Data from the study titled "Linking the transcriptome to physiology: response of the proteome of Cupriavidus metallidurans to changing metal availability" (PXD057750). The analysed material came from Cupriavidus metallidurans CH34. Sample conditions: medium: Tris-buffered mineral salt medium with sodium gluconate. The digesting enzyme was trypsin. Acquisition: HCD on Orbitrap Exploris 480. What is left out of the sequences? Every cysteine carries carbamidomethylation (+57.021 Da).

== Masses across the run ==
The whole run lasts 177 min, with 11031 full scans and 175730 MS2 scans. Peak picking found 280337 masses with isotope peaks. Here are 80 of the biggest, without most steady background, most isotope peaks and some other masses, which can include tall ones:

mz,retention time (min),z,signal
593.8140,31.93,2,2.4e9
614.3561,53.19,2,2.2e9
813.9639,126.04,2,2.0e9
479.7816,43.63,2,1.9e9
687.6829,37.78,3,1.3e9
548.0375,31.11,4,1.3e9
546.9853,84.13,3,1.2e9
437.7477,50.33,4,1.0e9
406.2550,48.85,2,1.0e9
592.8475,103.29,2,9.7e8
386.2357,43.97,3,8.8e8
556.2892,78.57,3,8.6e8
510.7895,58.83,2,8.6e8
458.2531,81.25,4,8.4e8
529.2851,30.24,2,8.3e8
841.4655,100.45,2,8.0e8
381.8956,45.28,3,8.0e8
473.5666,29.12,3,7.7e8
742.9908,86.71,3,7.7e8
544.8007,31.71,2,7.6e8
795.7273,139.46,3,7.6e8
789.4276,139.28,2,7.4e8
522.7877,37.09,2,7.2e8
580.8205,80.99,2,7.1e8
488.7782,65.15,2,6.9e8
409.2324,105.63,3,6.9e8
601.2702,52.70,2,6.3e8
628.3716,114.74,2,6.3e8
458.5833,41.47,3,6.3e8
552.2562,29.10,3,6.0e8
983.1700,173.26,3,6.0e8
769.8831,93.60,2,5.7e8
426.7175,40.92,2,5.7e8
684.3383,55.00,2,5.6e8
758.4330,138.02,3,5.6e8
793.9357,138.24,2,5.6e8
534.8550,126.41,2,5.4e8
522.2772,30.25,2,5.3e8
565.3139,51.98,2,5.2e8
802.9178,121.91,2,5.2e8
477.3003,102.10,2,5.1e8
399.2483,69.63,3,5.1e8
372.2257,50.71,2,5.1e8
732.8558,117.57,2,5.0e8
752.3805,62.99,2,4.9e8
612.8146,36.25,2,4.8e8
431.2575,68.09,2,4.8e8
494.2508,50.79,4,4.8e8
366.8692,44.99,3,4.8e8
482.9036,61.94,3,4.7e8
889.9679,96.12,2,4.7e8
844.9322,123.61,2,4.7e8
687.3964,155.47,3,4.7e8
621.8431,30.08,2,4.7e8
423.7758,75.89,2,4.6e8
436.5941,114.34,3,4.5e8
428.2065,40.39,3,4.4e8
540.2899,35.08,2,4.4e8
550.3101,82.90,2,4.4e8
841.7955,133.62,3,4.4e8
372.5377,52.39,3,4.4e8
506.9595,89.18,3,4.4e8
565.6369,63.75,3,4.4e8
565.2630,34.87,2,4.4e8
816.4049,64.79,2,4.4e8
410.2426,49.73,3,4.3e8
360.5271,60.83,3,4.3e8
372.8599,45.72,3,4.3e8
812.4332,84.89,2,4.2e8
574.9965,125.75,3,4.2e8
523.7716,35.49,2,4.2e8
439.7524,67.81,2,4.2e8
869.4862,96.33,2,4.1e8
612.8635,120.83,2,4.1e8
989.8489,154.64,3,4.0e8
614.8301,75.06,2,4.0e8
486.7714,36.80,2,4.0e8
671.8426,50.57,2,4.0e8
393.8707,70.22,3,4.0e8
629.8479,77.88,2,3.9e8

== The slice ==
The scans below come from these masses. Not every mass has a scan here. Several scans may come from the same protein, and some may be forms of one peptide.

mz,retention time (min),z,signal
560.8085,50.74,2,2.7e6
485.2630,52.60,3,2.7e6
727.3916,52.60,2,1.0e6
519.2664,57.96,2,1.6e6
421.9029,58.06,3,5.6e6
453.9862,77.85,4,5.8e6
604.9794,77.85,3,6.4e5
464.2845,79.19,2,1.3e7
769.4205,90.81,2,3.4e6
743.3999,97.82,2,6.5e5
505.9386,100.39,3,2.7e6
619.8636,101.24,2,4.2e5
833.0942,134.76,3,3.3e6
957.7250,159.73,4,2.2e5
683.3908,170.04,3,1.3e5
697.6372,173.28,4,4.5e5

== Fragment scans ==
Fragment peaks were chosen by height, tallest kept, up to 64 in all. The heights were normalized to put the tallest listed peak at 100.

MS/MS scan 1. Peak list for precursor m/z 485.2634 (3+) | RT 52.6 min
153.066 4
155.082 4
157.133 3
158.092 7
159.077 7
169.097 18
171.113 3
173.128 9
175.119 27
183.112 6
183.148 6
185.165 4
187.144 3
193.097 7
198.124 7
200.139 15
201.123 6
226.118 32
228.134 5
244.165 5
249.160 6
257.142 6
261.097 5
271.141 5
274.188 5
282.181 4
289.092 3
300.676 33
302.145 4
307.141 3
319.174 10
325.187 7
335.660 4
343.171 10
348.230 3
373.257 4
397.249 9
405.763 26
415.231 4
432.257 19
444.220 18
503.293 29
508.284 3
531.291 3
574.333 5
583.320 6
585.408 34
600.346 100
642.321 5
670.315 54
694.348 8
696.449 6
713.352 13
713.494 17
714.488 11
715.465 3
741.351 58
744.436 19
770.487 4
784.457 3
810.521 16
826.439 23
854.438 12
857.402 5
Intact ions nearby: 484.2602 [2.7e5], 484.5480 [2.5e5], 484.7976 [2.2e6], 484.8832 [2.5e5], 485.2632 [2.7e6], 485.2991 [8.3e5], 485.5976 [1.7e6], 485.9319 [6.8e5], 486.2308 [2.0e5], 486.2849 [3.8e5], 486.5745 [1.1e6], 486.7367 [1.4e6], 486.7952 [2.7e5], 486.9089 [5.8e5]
Assignments:
  158.09 y1-NH3
  169.10 internal-PA
  171.11 internal-LG
  175.12 y1
  271.14 b5²⁺
  282.18 internal-ALP
  300.68 y6²⁺
  302.15 y3-NH3
  319.17 y3
  335.66 b6²⁺
  343.17 b3
  415.23 y4-NH3
  432.26 y4
  444.22 b4
  503.29 y5
  583.32 y6-NH3
  600.35 y6
  642.32 a6
  670.32 b6
  713.35 a7
  741.35 b7
  826.44 a8
  854.44 b8
Proposed sequence: RADTPEALPALGSR (0.99)
From: Amino acid processing enzyme (Aldolase or racemase) (Rmet_4194, Q1LFL5)

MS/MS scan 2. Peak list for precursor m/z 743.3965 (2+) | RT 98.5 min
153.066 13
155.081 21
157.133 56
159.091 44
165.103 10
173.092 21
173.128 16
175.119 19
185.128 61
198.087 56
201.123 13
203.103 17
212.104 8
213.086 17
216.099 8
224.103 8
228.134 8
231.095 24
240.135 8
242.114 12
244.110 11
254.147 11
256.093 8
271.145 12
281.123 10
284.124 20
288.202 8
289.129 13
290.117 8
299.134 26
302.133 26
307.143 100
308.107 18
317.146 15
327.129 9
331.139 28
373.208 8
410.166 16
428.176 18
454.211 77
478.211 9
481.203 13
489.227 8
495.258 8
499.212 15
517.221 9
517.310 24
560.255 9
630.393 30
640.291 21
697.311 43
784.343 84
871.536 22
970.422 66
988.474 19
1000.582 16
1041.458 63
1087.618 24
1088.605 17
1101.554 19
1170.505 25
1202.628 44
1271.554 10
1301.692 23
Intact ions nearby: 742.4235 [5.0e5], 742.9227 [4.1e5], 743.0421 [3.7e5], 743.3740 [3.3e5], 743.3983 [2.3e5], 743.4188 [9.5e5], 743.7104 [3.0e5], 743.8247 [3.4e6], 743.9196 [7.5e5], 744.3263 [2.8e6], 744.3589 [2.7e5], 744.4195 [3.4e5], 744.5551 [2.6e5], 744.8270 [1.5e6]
Assignments:
  157.13 a2
  175.12 y1
  185.13 b2
  254.15 b3-H2O
  988.47 y8
  1101.55 y9
Proposed sequence: ALSLLDQAQELER (0.45); alternatively something unlisted (0.55)
From: DNA-binding transcriptional regulator (yeiE, Q1LL13), if the peptide is right
Probably mixed in: GSATEAWSGWFCK [z=2] - b3 216.10, y2 307.14, b4 317.15, y3 454.21, y4 640.29, y5 697.31, y6 784.34, y7 970.42, y8 1041.46, y9 1170.51, y10 1271.55

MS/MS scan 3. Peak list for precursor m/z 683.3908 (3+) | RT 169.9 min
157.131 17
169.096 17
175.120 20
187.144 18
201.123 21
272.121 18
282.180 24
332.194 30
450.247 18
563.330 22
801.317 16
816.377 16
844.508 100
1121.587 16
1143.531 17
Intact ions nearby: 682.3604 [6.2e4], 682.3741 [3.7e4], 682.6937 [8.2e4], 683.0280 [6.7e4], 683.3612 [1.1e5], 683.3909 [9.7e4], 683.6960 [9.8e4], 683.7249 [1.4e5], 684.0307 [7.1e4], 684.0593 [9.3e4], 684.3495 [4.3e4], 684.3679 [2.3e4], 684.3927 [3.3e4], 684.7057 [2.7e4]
Assignments:
  157.13 a2
  169.10 internal-PA
  175.12 y1
  282.18 internal-LPA
  450.25 y4
  563.33 y5
  844.51 y8
Proposed sequence: IAASNTIGSYILPALLAGFR (0.60); alternatively something unlisted (0.40)
From: DNA-binding transcriptional regulator (yeiE, Q1LL13), if the peptide is right

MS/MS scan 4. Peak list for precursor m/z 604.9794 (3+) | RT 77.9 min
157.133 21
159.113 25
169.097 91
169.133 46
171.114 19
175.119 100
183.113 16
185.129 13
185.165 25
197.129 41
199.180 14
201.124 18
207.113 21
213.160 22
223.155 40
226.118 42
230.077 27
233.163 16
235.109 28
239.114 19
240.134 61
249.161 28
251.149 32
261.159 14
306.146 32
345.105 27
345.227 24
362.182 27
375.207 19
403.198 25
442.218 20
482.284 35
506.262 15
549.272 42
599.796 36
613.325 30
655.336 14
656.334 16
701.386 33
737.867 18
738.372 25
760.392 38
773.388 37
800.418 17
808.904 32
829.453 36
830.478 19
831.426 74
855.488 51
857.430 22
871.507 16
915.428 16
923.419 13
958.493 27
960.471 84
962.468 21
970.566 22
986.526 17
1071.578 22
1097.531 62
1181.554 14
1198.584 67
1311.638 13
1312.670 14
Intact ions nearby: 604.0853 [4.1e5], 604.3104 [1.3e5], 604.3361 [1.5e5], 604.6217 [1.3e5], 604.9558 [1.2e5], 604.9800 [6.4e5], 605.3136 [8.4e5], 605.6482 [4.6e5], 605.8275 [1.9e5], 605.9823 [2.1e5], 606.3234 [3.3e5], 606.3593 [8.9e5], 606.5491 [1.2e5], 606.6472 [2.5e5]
Assignments:
  169.10 internal-PA
  169.13 a2
  171.11 internal-GL
  175.12 y1
  197.13 b2
  207.11 internal-AY-CO
  235.11 internal-AY
  239.11 internal-TH
  240.13 internal-PAA
  306.15 internal-AAY
  345.23 y3
  403.20 internal-PAAY
  482.28 y4
  549.27 y9²⁺
  599.80 y10²⁺
  613.33 y5
  656.33 y11²⁺
  737.87 y12²⁺
  738.37 y12²⁺ isotope
  760.39 y6
  773.39 y13²⁺
  808.90 y14²⁺
  831.43 y7
  857.43 y15²⁺
  960.47 y8
  1097.53 y9
  1181.55 y10-NH3
  1198.58 y10
Proposed sequence: VPAAYITHEAFMHGLR (0.99)
From: Ribosomal protein uL3 glutamine methyltransferase (prmB, Q1LNH4)

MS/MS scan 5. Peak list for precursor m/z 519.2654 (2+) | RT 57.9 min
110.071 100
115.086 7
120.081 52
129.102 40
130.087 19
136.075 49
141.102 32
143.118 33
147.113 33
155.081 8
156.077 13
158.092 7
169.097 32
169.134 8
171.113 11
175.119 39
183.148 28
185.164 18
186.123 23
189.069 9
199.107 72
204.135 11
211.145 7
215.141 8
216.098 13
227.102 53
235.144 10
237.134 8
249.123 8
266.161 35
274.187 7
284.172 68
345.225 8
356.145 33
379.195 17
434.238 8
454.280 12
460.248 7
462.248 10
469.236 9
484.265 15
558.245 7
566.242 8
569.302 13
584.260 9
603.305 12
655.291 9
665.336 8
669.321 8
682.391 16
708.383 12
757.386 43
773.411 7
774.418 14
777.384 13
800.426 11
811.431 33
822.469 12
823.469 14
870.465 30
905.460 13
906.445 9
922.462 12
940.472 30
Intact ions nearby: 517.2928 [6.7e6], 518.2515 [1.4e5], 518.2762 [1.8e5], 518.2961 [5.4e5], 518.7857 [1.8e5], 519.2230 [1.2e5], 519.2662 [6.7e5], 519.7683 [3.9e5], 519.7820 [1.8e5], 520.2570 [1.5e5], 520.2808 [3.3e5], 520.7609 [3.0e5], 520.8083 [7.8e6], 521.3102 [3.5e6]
Assignments:
  110.07 H immonium
  129.10 y1-H2O
  130.09 y1-NH3
  147.11 y1
  199.11 a2
  227.10 b2
  266.16 y2-H2O
  284.17 y2
  356.15 b3
  454.28 y4
  469.24 b4
  566.24 b5-H2O
  569.30 y5
  584.26 b5
  655.29 b6
  682.39 y6
  811.43 y7
  922.46 y8-H2O
  940.47 y8
Proposed sequence: PEEIDAVHK (0.99)
From: Ribosomal protein uL3 glutamine methyltransferase (prmB, Q1LNH4)

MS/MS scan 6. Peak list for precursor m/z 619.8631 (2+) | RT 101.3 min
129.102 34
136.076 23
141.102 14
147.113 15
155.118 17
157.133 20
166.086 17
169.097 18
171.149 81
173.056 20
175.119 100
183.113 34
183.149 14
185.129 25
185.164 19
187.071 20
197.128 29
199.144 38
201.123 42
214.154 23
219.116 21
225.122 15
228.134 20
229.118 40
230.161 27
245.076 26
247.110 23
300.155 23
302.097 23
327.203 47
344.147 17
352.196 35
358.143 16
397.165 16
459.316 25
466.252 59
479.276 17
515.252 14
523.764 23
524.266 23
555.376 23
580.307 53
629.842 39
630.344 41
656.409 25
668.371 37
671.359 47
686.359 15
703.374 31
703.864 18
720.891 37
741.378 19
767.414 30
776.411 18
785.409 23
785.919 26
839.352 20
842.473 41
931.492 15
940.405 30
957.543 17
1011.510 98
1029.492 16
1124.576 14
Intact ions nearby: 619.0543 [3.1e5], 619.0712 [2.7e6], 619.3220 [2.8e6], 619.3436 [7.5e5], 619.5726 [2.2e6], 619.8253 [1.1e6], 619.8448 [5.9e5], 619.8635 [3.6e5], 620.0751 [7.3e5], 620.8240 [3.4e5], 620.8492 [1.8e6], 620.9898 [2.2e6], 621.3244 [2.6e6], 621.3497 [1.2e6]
Assignments: no assignments
Proposed sequence: no peptide assigned

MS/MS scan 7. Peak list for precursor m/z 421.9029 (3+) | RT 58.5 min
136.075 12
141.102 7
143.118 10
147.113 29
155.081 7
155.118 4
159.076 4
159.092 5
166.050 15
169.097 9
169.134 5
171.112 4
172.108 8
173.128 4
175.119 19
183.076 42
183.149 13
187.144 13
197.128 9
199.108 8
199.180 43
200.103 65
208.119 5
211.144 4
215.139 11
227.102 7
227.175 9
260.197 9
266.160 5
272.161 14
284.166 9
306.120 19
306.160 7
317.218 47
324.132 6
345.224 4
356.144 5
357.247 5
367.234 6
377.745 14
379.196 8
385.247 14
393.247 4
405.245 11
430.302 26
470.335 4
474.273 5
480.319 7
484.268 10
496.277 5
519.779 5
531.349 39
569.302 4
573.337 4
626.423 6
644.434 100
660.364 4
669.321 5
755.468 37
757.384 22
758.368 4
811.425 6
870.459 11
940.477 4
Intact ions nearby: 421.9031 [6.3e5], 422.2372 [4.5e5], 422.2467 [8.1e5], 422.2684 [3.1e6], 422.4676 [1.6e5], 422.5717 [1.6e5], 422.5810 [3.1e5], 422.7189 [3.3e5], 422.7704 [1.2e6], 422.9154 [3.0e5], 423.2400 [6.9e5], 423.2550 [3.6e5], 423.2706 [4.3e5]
Relative to scan 5, this peptide measures about 226.17 Da heavier. Recurring here: scan 5's y1, y2, y5, y7 and y8.
Assignments:
  147.11 y1
  199.18 a2
  227.18 b2
  266.16 y2-H2O
  284.17 y2
  569.30 y5
  811.43 y7
  940.48 y8
Proposed sequence: LLPEEIDAVHK (0.65); alternatively something unlisted (0.35)
From: Ribosomal protein uL3 glutamine methyltransferase (prmB, Q1LNH4), if the peptide is right
Probably mixed in: AQLTIGLK [z=2] - b2 200.10, y2 260.20, y3 317.22, y4 430.30, y5 531.35, y6 644.43

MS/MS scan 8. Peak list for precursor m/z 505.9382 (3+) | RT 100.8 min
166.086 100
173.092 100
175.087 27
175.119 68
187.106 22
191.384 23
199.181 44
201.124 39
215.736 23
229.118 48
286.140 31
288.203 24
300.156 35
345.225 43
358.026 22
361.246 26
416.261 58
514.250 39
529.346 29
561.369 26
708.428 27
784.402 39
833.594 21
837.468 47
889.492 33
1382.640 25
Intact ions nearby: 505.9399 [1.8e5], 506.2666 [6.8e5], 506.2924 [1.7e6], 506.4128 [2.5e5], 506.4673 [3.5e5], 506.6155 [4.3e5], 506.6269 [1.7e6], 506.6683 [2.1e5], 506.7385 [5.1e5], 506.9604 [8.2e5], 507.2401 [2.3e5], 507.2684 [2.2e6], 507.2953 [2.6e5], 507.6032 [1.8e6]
Assignments:
  175.12 y1
  201.12 a2
  229.12 b2
  286.14 internal-DAV
  300.16 b3
  345.23 y3
  416.26 y4
  514.25 b5
  529.35 y5
Proposed sequence: IDAVDISSDALAVAR (0.99)
From: Ribosomal protein uL3 glutamine methyltransferase (prmB, Q1LNH4)

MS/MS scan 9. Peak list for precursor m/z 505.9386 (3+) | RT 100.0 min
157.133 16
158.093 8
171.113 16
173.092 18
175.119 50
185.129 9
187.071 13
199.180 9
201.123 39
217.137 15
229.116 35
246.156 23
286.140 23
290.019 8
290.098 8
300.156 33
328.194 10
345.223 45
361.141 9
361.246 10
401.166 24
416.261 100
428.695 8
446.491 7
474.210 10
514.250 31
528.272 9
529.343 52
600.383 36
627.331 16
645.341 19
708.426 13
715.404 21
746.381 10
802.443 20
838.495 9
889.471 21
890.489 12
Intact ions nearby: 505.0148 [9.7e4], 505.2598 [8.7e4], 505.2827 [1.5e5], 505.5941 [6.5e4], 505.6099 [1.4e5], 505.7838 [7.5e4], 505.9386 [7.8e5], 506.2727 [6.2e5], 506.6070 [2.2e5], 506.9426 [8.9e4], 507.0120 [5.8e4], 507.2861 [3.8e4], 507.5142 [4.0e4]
The same precursor as scan 8. Recurring here: that scan's b2, b3, b5, y1, y3, y4 and y5.
Assignments:
  157.13 internal-AL-CO
  158.09 y1-NH3
  171.11 internal-AV
  175.12 y1
  185.13 internal-AL
  187.07 internal-DA
  201.12 a2
  229.12 b2
  246.16 y2
  286.14 internal-DAV
  290.10 internal-SSD
  300.16 b3
  328.19 y3-NH3
  345.22 y3
  401.17 internal-DAVD
  416.26 y4
  514.25 b5
  529.34 y5
  600.38 y6
  627.33 b6
  715.40 y7
  802.44 y8
  889.47 y9
Proposed sequence: IDAVDISSDALAVAR (0.99)
From: Ribosomal protein uL3 glutamine methyltransferase (prmB, Q1LNH4)

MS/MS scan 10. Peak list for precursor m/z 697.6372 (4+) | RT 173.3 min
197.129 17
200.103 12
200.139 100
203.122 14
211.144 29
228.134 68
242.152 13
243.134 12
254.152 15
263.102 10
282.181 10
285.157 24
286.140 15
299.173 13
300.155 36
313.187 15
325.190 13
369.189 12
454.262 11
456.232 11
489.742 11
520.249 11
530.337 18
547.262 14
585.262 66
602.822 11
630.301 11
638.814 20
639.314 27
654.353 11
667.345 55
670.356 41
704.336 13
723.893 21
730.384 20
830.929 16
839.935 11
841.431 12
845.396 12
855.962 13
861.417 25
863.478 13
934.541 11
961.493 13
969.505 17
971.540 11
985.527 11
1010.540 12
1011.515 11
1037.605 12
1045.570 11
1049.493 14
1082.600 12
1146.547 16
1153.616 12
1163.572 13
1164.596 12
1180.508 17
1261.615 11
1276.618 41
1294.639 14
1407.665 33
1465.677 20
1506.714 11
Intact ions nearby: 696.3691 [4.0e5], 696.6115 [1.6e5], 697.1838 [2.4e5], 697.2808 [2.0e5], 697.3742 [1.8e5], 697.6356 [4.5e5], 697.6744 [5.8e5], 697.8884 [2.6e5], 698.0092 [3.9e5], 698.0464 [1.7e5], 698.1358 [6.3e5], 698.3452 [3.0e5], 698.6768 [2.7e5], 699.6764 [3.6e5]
Assignments:
  200.14 y2-H2O
  369.19 b3
  489.74 b8²⁺
  530.34 y6
  602.82 b10²⁺
  667.35 b11²⁺
  723.89 b12²⁺
  830.93 b14-H2O²⁺
  839.94 b14²⁺
  841.43 b7
Proposed sequence: RPDPFVEHLLELMTPLAANIGAIAAK (0.90)
From: Regulator of competence-specific genes, TfoX-like protein (Rmet_0173, Q1LS17)

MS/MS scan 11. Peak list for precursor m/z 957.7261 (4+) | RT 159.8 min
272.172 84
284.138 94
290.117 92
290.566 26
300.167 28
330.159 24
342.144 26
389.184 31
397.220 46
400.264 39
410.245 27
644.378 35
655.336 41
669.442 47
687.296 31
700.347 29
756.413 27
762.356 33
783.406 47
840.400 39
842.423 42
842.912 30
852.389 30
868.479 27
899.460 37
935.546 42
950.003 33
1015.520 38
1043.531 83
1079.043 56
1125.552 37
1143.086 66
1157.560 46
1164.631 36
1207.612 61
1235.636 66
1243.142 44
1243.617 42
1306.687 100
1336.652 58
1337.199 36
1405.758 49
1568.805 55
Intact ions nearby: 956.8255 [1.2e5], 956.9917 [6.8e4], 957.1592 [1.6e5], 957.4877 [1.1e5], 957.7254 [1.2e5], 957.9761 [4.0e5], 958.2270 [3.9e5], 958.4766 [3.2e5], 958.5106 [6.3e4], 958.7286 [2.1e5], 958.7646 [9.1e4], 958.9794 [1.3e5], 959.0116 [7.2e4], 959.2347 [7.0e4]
Assignments:
  272.17 y2
  284.14 internal-PW
  290.12 b3
  389.18 b4
  397.22 internal-LPW
  400.26 y3
  669.44 y6
  840.40 b9-H2O
  842.42 y15²⁺
  935.55 y8
  1043.53 y19²⁺
  1079.04 y20²⁺
  1143.09 y22²⁺
  1157.56 b11
  1164.63 y10
  1207.61 y23²⁺
  1235.64 y11
  1243.14 y24²⁺
  1306.69 y12
  1405.76 y13
  1568.81 y14
Proposed sequence: SMAVDSGLPWIWAEGAASTTLDYVAANDEHGIVKPR (0.99)
From: Amino acid processing enzyme (Aldolase or racemase) (Rmet_4194, Q1LFL5)

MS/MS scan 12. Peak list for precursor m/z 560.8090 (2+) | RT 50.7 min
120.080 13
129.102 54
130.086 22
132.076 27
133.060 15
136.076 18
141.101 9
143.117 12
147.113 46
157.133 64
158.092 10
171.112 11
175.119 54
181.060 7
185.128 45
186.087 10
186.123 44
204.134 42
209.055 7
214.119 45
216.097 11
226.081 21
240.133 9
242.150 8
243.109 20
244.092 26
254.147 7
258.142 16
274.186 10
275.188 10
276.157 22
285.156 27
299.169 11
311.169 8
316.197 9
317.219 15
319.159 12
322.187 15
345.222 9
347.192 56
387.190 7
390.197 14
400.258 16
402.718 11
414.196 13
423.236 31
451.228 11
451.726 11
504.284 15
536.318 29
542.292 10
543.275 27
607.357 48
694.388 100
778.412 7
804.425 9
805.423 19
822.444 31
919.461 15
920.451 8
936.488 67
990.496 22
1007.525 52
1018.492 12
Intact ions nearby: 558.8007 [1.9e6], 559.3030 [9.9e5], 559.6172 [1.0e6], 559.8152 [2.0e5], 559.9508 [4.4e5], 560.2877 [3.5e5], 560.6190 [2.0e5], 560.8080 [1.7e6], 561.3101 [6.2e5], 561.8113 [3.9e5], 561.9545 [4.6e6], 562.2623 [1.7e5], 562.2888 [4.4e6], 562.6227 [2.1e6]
Assignments:
  120.08 F immonium
  157.13 a2
  158.09 y1-NH3
  175.12 y1
  185.13 b2
  186.09 internal-AN
  216.10 internal-QS
  243.11 internal-NQ
  299.17 b3
  322.19 y2
  402.72 y7-H2O²⁺
  423.24 y3
  536.32 y4
  607.36 y5
  694.39 y6
  805.42 y7-NH3
  822.44 y7
  919.46 y8-NH3
  936.49 y8
  990.50 y9-NH3
  1007.53 y9
Proposed sequence: IANQSALTFR (0.99)
From: Amino acid processing enzyme (Aldolase or racemase) (Rmet_4194, Q1LFL5)

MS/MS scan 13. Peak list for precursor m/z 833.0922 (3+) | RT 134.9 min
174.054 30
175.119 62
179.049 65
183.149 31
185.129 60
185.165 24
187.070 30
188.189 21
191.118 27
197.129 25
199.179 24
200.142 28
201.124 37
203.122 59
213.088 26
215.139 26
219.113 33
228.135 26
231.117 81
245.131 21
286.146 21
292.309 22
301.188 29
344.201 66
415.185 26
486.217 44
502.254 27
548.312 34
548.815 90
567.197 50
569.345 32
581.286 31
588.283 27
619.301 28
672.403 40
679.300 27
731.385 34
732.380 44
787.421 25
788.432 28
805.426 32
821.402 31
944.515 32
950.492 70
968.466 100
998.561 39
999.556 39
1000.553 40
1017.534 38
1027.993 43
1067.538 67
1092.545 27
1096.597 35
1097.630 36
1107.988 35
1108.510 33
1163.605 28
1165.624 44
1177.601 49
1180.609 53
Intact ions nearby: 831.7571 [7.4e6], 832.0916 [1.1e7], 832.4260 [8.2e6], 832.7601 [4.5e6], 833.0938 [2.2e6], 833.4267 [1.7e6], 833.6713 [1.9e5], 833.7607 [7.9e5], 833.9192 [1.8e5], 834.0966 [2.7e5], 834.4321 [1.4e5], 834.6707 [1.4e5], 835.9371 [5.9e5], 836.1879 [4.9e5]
Assignments:
  175.12 y1
  203.12 a2
  231.12 b2
  344.20 b3
  567.20 internal-PGHCD
  672.40 y6
  787.42 y7
  950.49 y8
  1027.99 y18²⁺
  1177.60 y10
Proposed sequence: VMLVPGHCDPTLNLYDEIVGVR (0.90)
From: Amino acid processing enzyme (Aldolase or racemase) (Rmet_4194, Q1LFL5)

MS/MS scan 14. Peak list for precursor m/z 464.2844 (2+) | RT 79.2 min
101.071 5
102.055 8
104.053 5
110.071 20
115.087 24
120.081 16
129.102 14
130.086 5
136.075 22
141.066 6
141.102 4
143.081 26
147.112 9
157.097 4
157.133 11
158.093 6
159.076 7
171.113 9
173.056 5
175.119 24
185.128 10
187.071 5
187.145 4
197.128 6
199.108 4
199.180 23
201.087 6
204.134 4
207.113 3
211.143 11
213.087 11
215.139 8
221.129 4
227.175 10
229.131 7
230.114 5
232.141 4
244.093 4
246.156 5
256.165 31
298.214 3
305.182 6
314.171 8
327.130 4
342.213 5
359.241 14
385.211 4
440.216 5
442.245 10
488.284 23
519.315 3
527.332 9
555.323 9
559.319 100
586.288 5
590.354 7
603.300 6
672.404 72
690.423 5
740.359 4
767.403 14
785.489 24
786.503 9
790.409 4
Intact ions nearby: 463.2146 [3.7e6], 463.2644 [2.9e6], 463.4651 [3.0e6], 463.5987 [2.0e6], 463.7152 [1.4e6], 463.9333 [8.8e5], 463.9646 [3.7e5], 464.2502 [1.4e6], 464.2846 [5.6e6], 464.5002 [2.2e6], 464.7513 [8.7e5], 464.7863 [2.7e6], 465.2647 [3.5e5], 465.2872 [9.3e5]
Assignments:
  102.06 E immonium
  115.09 a2
  143.08 b2
  157.13 internal-AL-CO
  158.09 y1-NH3
  175.12 y1
  185.13 internal-AL
  199.18 internal-LL-CO
  201.09 internal-AE
  227.18 internal-LL
  229.13 y2-NH3
  246.16 y2
  256.17 b3
  298.21 internal-ALL
  314.17 internal-LAE
  342.21 y3-NH3
  359.24 y3
  385.21 internal-AELA
  488.28 y4
  559.32 y5
  672.40 y6
  785.49 y7
Proposed sequence: AALLAELAR (0.99)
From: Amino acid processing enzyme (Aldolase or racemase) (Rmet_4194, Q1LFL5)

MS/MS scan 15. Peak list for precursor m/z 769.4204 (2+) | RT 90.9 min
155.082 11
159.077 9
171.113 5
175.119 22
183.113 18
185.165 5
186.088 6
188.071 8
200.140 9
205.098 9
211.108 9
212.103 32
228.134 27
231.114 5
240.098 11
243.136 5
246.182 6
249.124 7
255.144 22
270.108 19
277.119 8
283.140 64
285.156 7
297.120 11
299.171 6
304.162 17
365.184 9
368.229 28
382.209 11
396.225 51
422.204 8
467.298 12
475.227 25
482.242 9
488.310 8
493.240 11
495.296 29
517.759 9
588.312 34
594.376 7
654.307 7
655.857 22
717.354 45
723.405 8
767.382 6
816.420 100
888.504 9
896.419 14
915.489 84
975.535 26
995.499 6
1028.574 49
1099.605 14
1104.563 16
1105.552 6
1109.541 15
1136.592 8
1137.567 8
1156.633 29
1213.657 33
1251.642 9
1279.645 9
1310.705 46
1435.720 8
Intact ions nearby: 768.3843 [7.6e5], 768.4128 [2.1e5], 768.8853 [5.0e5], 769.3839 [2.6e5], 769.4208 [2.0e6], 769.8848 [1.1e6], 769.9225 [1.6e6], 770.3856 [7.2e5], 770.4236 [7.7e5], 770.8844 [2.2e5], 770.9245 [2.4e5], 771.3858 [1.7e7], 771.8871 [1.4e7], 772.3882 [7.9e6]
Assignments:
  155.08 internal-PG
  171.11 internal-IG
  175.12 y1
  186.09 internal-GGA
  200.14 a2
  211.11 b2-NH3
  212.10 internal-NP
  228.13 b2
  243.14 internal-EI
  283.14 internal-PGGA
  285.16 internal-IGN
  299.17 internal-GGAL
  304.16 y2
  365.18 b4-NH3
  382.21 b4
  396.23 internal-PGGAL
  422.20 b5-NH3
  475.23 y4
  493.24 b6-NH3
  495.30 internal-PGGALV
  588.31 y5
  655.86 y13²⁺
  717.35 y6
  816.42 y7
  915.49 y8
  1028.57 y9
  1099.61 y10
  1156.63 y11
  1213.66 y12
  1310.71 y13
Proposed sequence: LNPGGALVVEIGNER (0.99)
From: Ribosomal protein uL3 glutamine methyltransferase (prmB, Q1LNH4)
Probably mixed in: GTEFESASLEEIVK [z=2] - b2 159.08, y2 246.18, y4 488.31, y8 888.50, y9 975.54, y11 1251.64

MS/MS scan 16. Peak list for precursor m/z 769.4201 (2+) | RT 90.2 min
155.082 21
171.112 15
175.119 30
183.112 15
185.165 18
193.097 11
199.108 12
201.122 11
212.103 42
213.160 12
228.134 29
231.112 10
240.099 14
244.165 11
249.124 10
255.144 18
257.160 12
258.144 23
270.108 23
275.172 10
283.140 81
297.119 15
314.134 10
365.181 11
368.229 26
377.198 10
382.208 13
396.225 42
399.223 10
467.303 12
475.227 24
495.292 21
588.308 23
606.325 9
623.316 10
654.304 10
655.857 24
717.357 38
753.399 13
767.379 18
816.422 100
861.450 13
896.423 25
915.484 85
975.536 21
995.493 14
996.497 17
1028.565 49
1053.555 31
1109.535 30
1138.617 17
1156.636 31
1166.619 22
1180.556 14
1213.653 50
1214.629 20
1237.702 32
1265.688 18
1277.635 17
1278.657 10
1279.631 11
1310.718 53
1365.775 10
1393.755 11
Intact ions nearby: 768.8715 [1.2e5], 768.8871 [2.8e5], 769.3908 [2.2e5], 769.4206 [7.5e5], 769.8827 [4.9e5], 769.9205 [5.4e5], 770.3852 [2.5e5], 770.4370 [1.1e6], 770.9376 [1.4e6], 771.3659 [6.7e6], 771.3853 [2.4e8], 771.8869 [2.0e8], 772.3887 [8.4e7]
Same precursor as scan 15. Shared peaks include scan 15's y6, y7, y8, y9, y11, y12, y13 and y13²⁺.
Assignments:
  175.12 y1
  212.10 internal-PGG
  228.13 b2
  283.14 internal-PGGA
  365.18 b4-NH3
  382.21 b4
  396.23 internal-PGGAL
  399.22 internal-VEIG
  475.23 y4
  495.29 internal-PGGALV
  588.31 y5
  606.33 b7-NH3
  655.86 y13²⁺
  717.36 y6
  816.42 y7
  915.48 y8
  1028.57 y9
  1138.62 y11-H2O
  1156.64 y11
  1213.65 y12
  1310.72 y13
Proposed sequence: LNPGGALVVEIGNER (0.99)
From: Ribosomal protein uL3 glutamine methyltransferase (prmB, Q1LNH4)

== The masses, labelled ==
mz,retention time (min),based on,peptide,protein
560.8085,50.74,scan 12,IANQSALTFR,Amino acid processing enzyme (Aldolase or racemase) (Q1LFL5)
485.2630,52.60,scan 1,RADTPEALPALGSR,Amino acid processing enzyme (Aldolase or racemase) (Q1LFL5)
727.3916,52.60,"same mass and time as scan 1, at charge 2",RADTPEALPALGSR,Amino acid processing enzyme (Aldolase or racemase) (Q1LFL5)
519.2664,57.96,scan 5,PEEIDAVHK,prmB
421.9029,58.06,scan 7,LLPEEIDAVHK (uncertain),"prmB, if the peptide is right"
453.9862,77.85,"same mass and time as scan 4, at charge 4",VPAAYITHEAFMHGLR,prmB
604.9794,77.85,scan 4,VPAAYITHEAFMHGLR,prmB
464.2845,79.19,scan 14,AALLAELAR,Amino acid processing enzyme (Aldolase or racemase) (Q1LFL5)
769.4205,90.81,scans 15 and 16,LNPGGALVVEIGNER,prmB
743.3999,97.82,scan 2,ALSLLDQAQELER (only a guess),"yeiE, if the peptide is right"
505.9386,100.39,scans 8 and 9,IDAVDISSDALAVAR,prmB
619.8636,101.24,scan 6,unassigned,-
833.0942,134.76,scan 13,VMLVPGHCDPTLNLYDEIVGVR,Amino acid processing enzyme (Aldolase or racemase) (Q1LFL5)
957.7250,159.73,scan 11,SMAVDSGLPWIWAEGAASTTLDYVAANDEHGIVKPR,Amino acid processing enzyme (Aldolase or racemase) (Q1LFL5)
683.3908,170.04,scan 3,IAASNTIGSYILPALLAGFR (uncertain),"yeiE, if the peptide is right"
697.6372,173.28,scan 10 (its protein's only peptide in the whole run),RPDPFVEHLLELMTPLAANIGAIAAK,"Regulator of competence-specific genes, TfoX-like protein (Q1LS17) (rests on one peptide)"

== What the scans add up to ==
- Scans 1, 11, 12, 13 and 14: 5 peptides of Amino acid processing enzyme (Aldolase or racemase) (Rmet_4194, Q1LFL5). These scans cover residues 105-113, 169-178 and 294-365 of its 382 residues.
- Scans 4, 5, 8, 9, 15 and 16: 4 peptides of Ribosomal protein uL3 glutamine methyltransferase (prmB, Q1LNH4). These scans cover residues 64-72, 82-97, 155-169 and 249-263 of its 297 residues. Scan 7 may belong here too.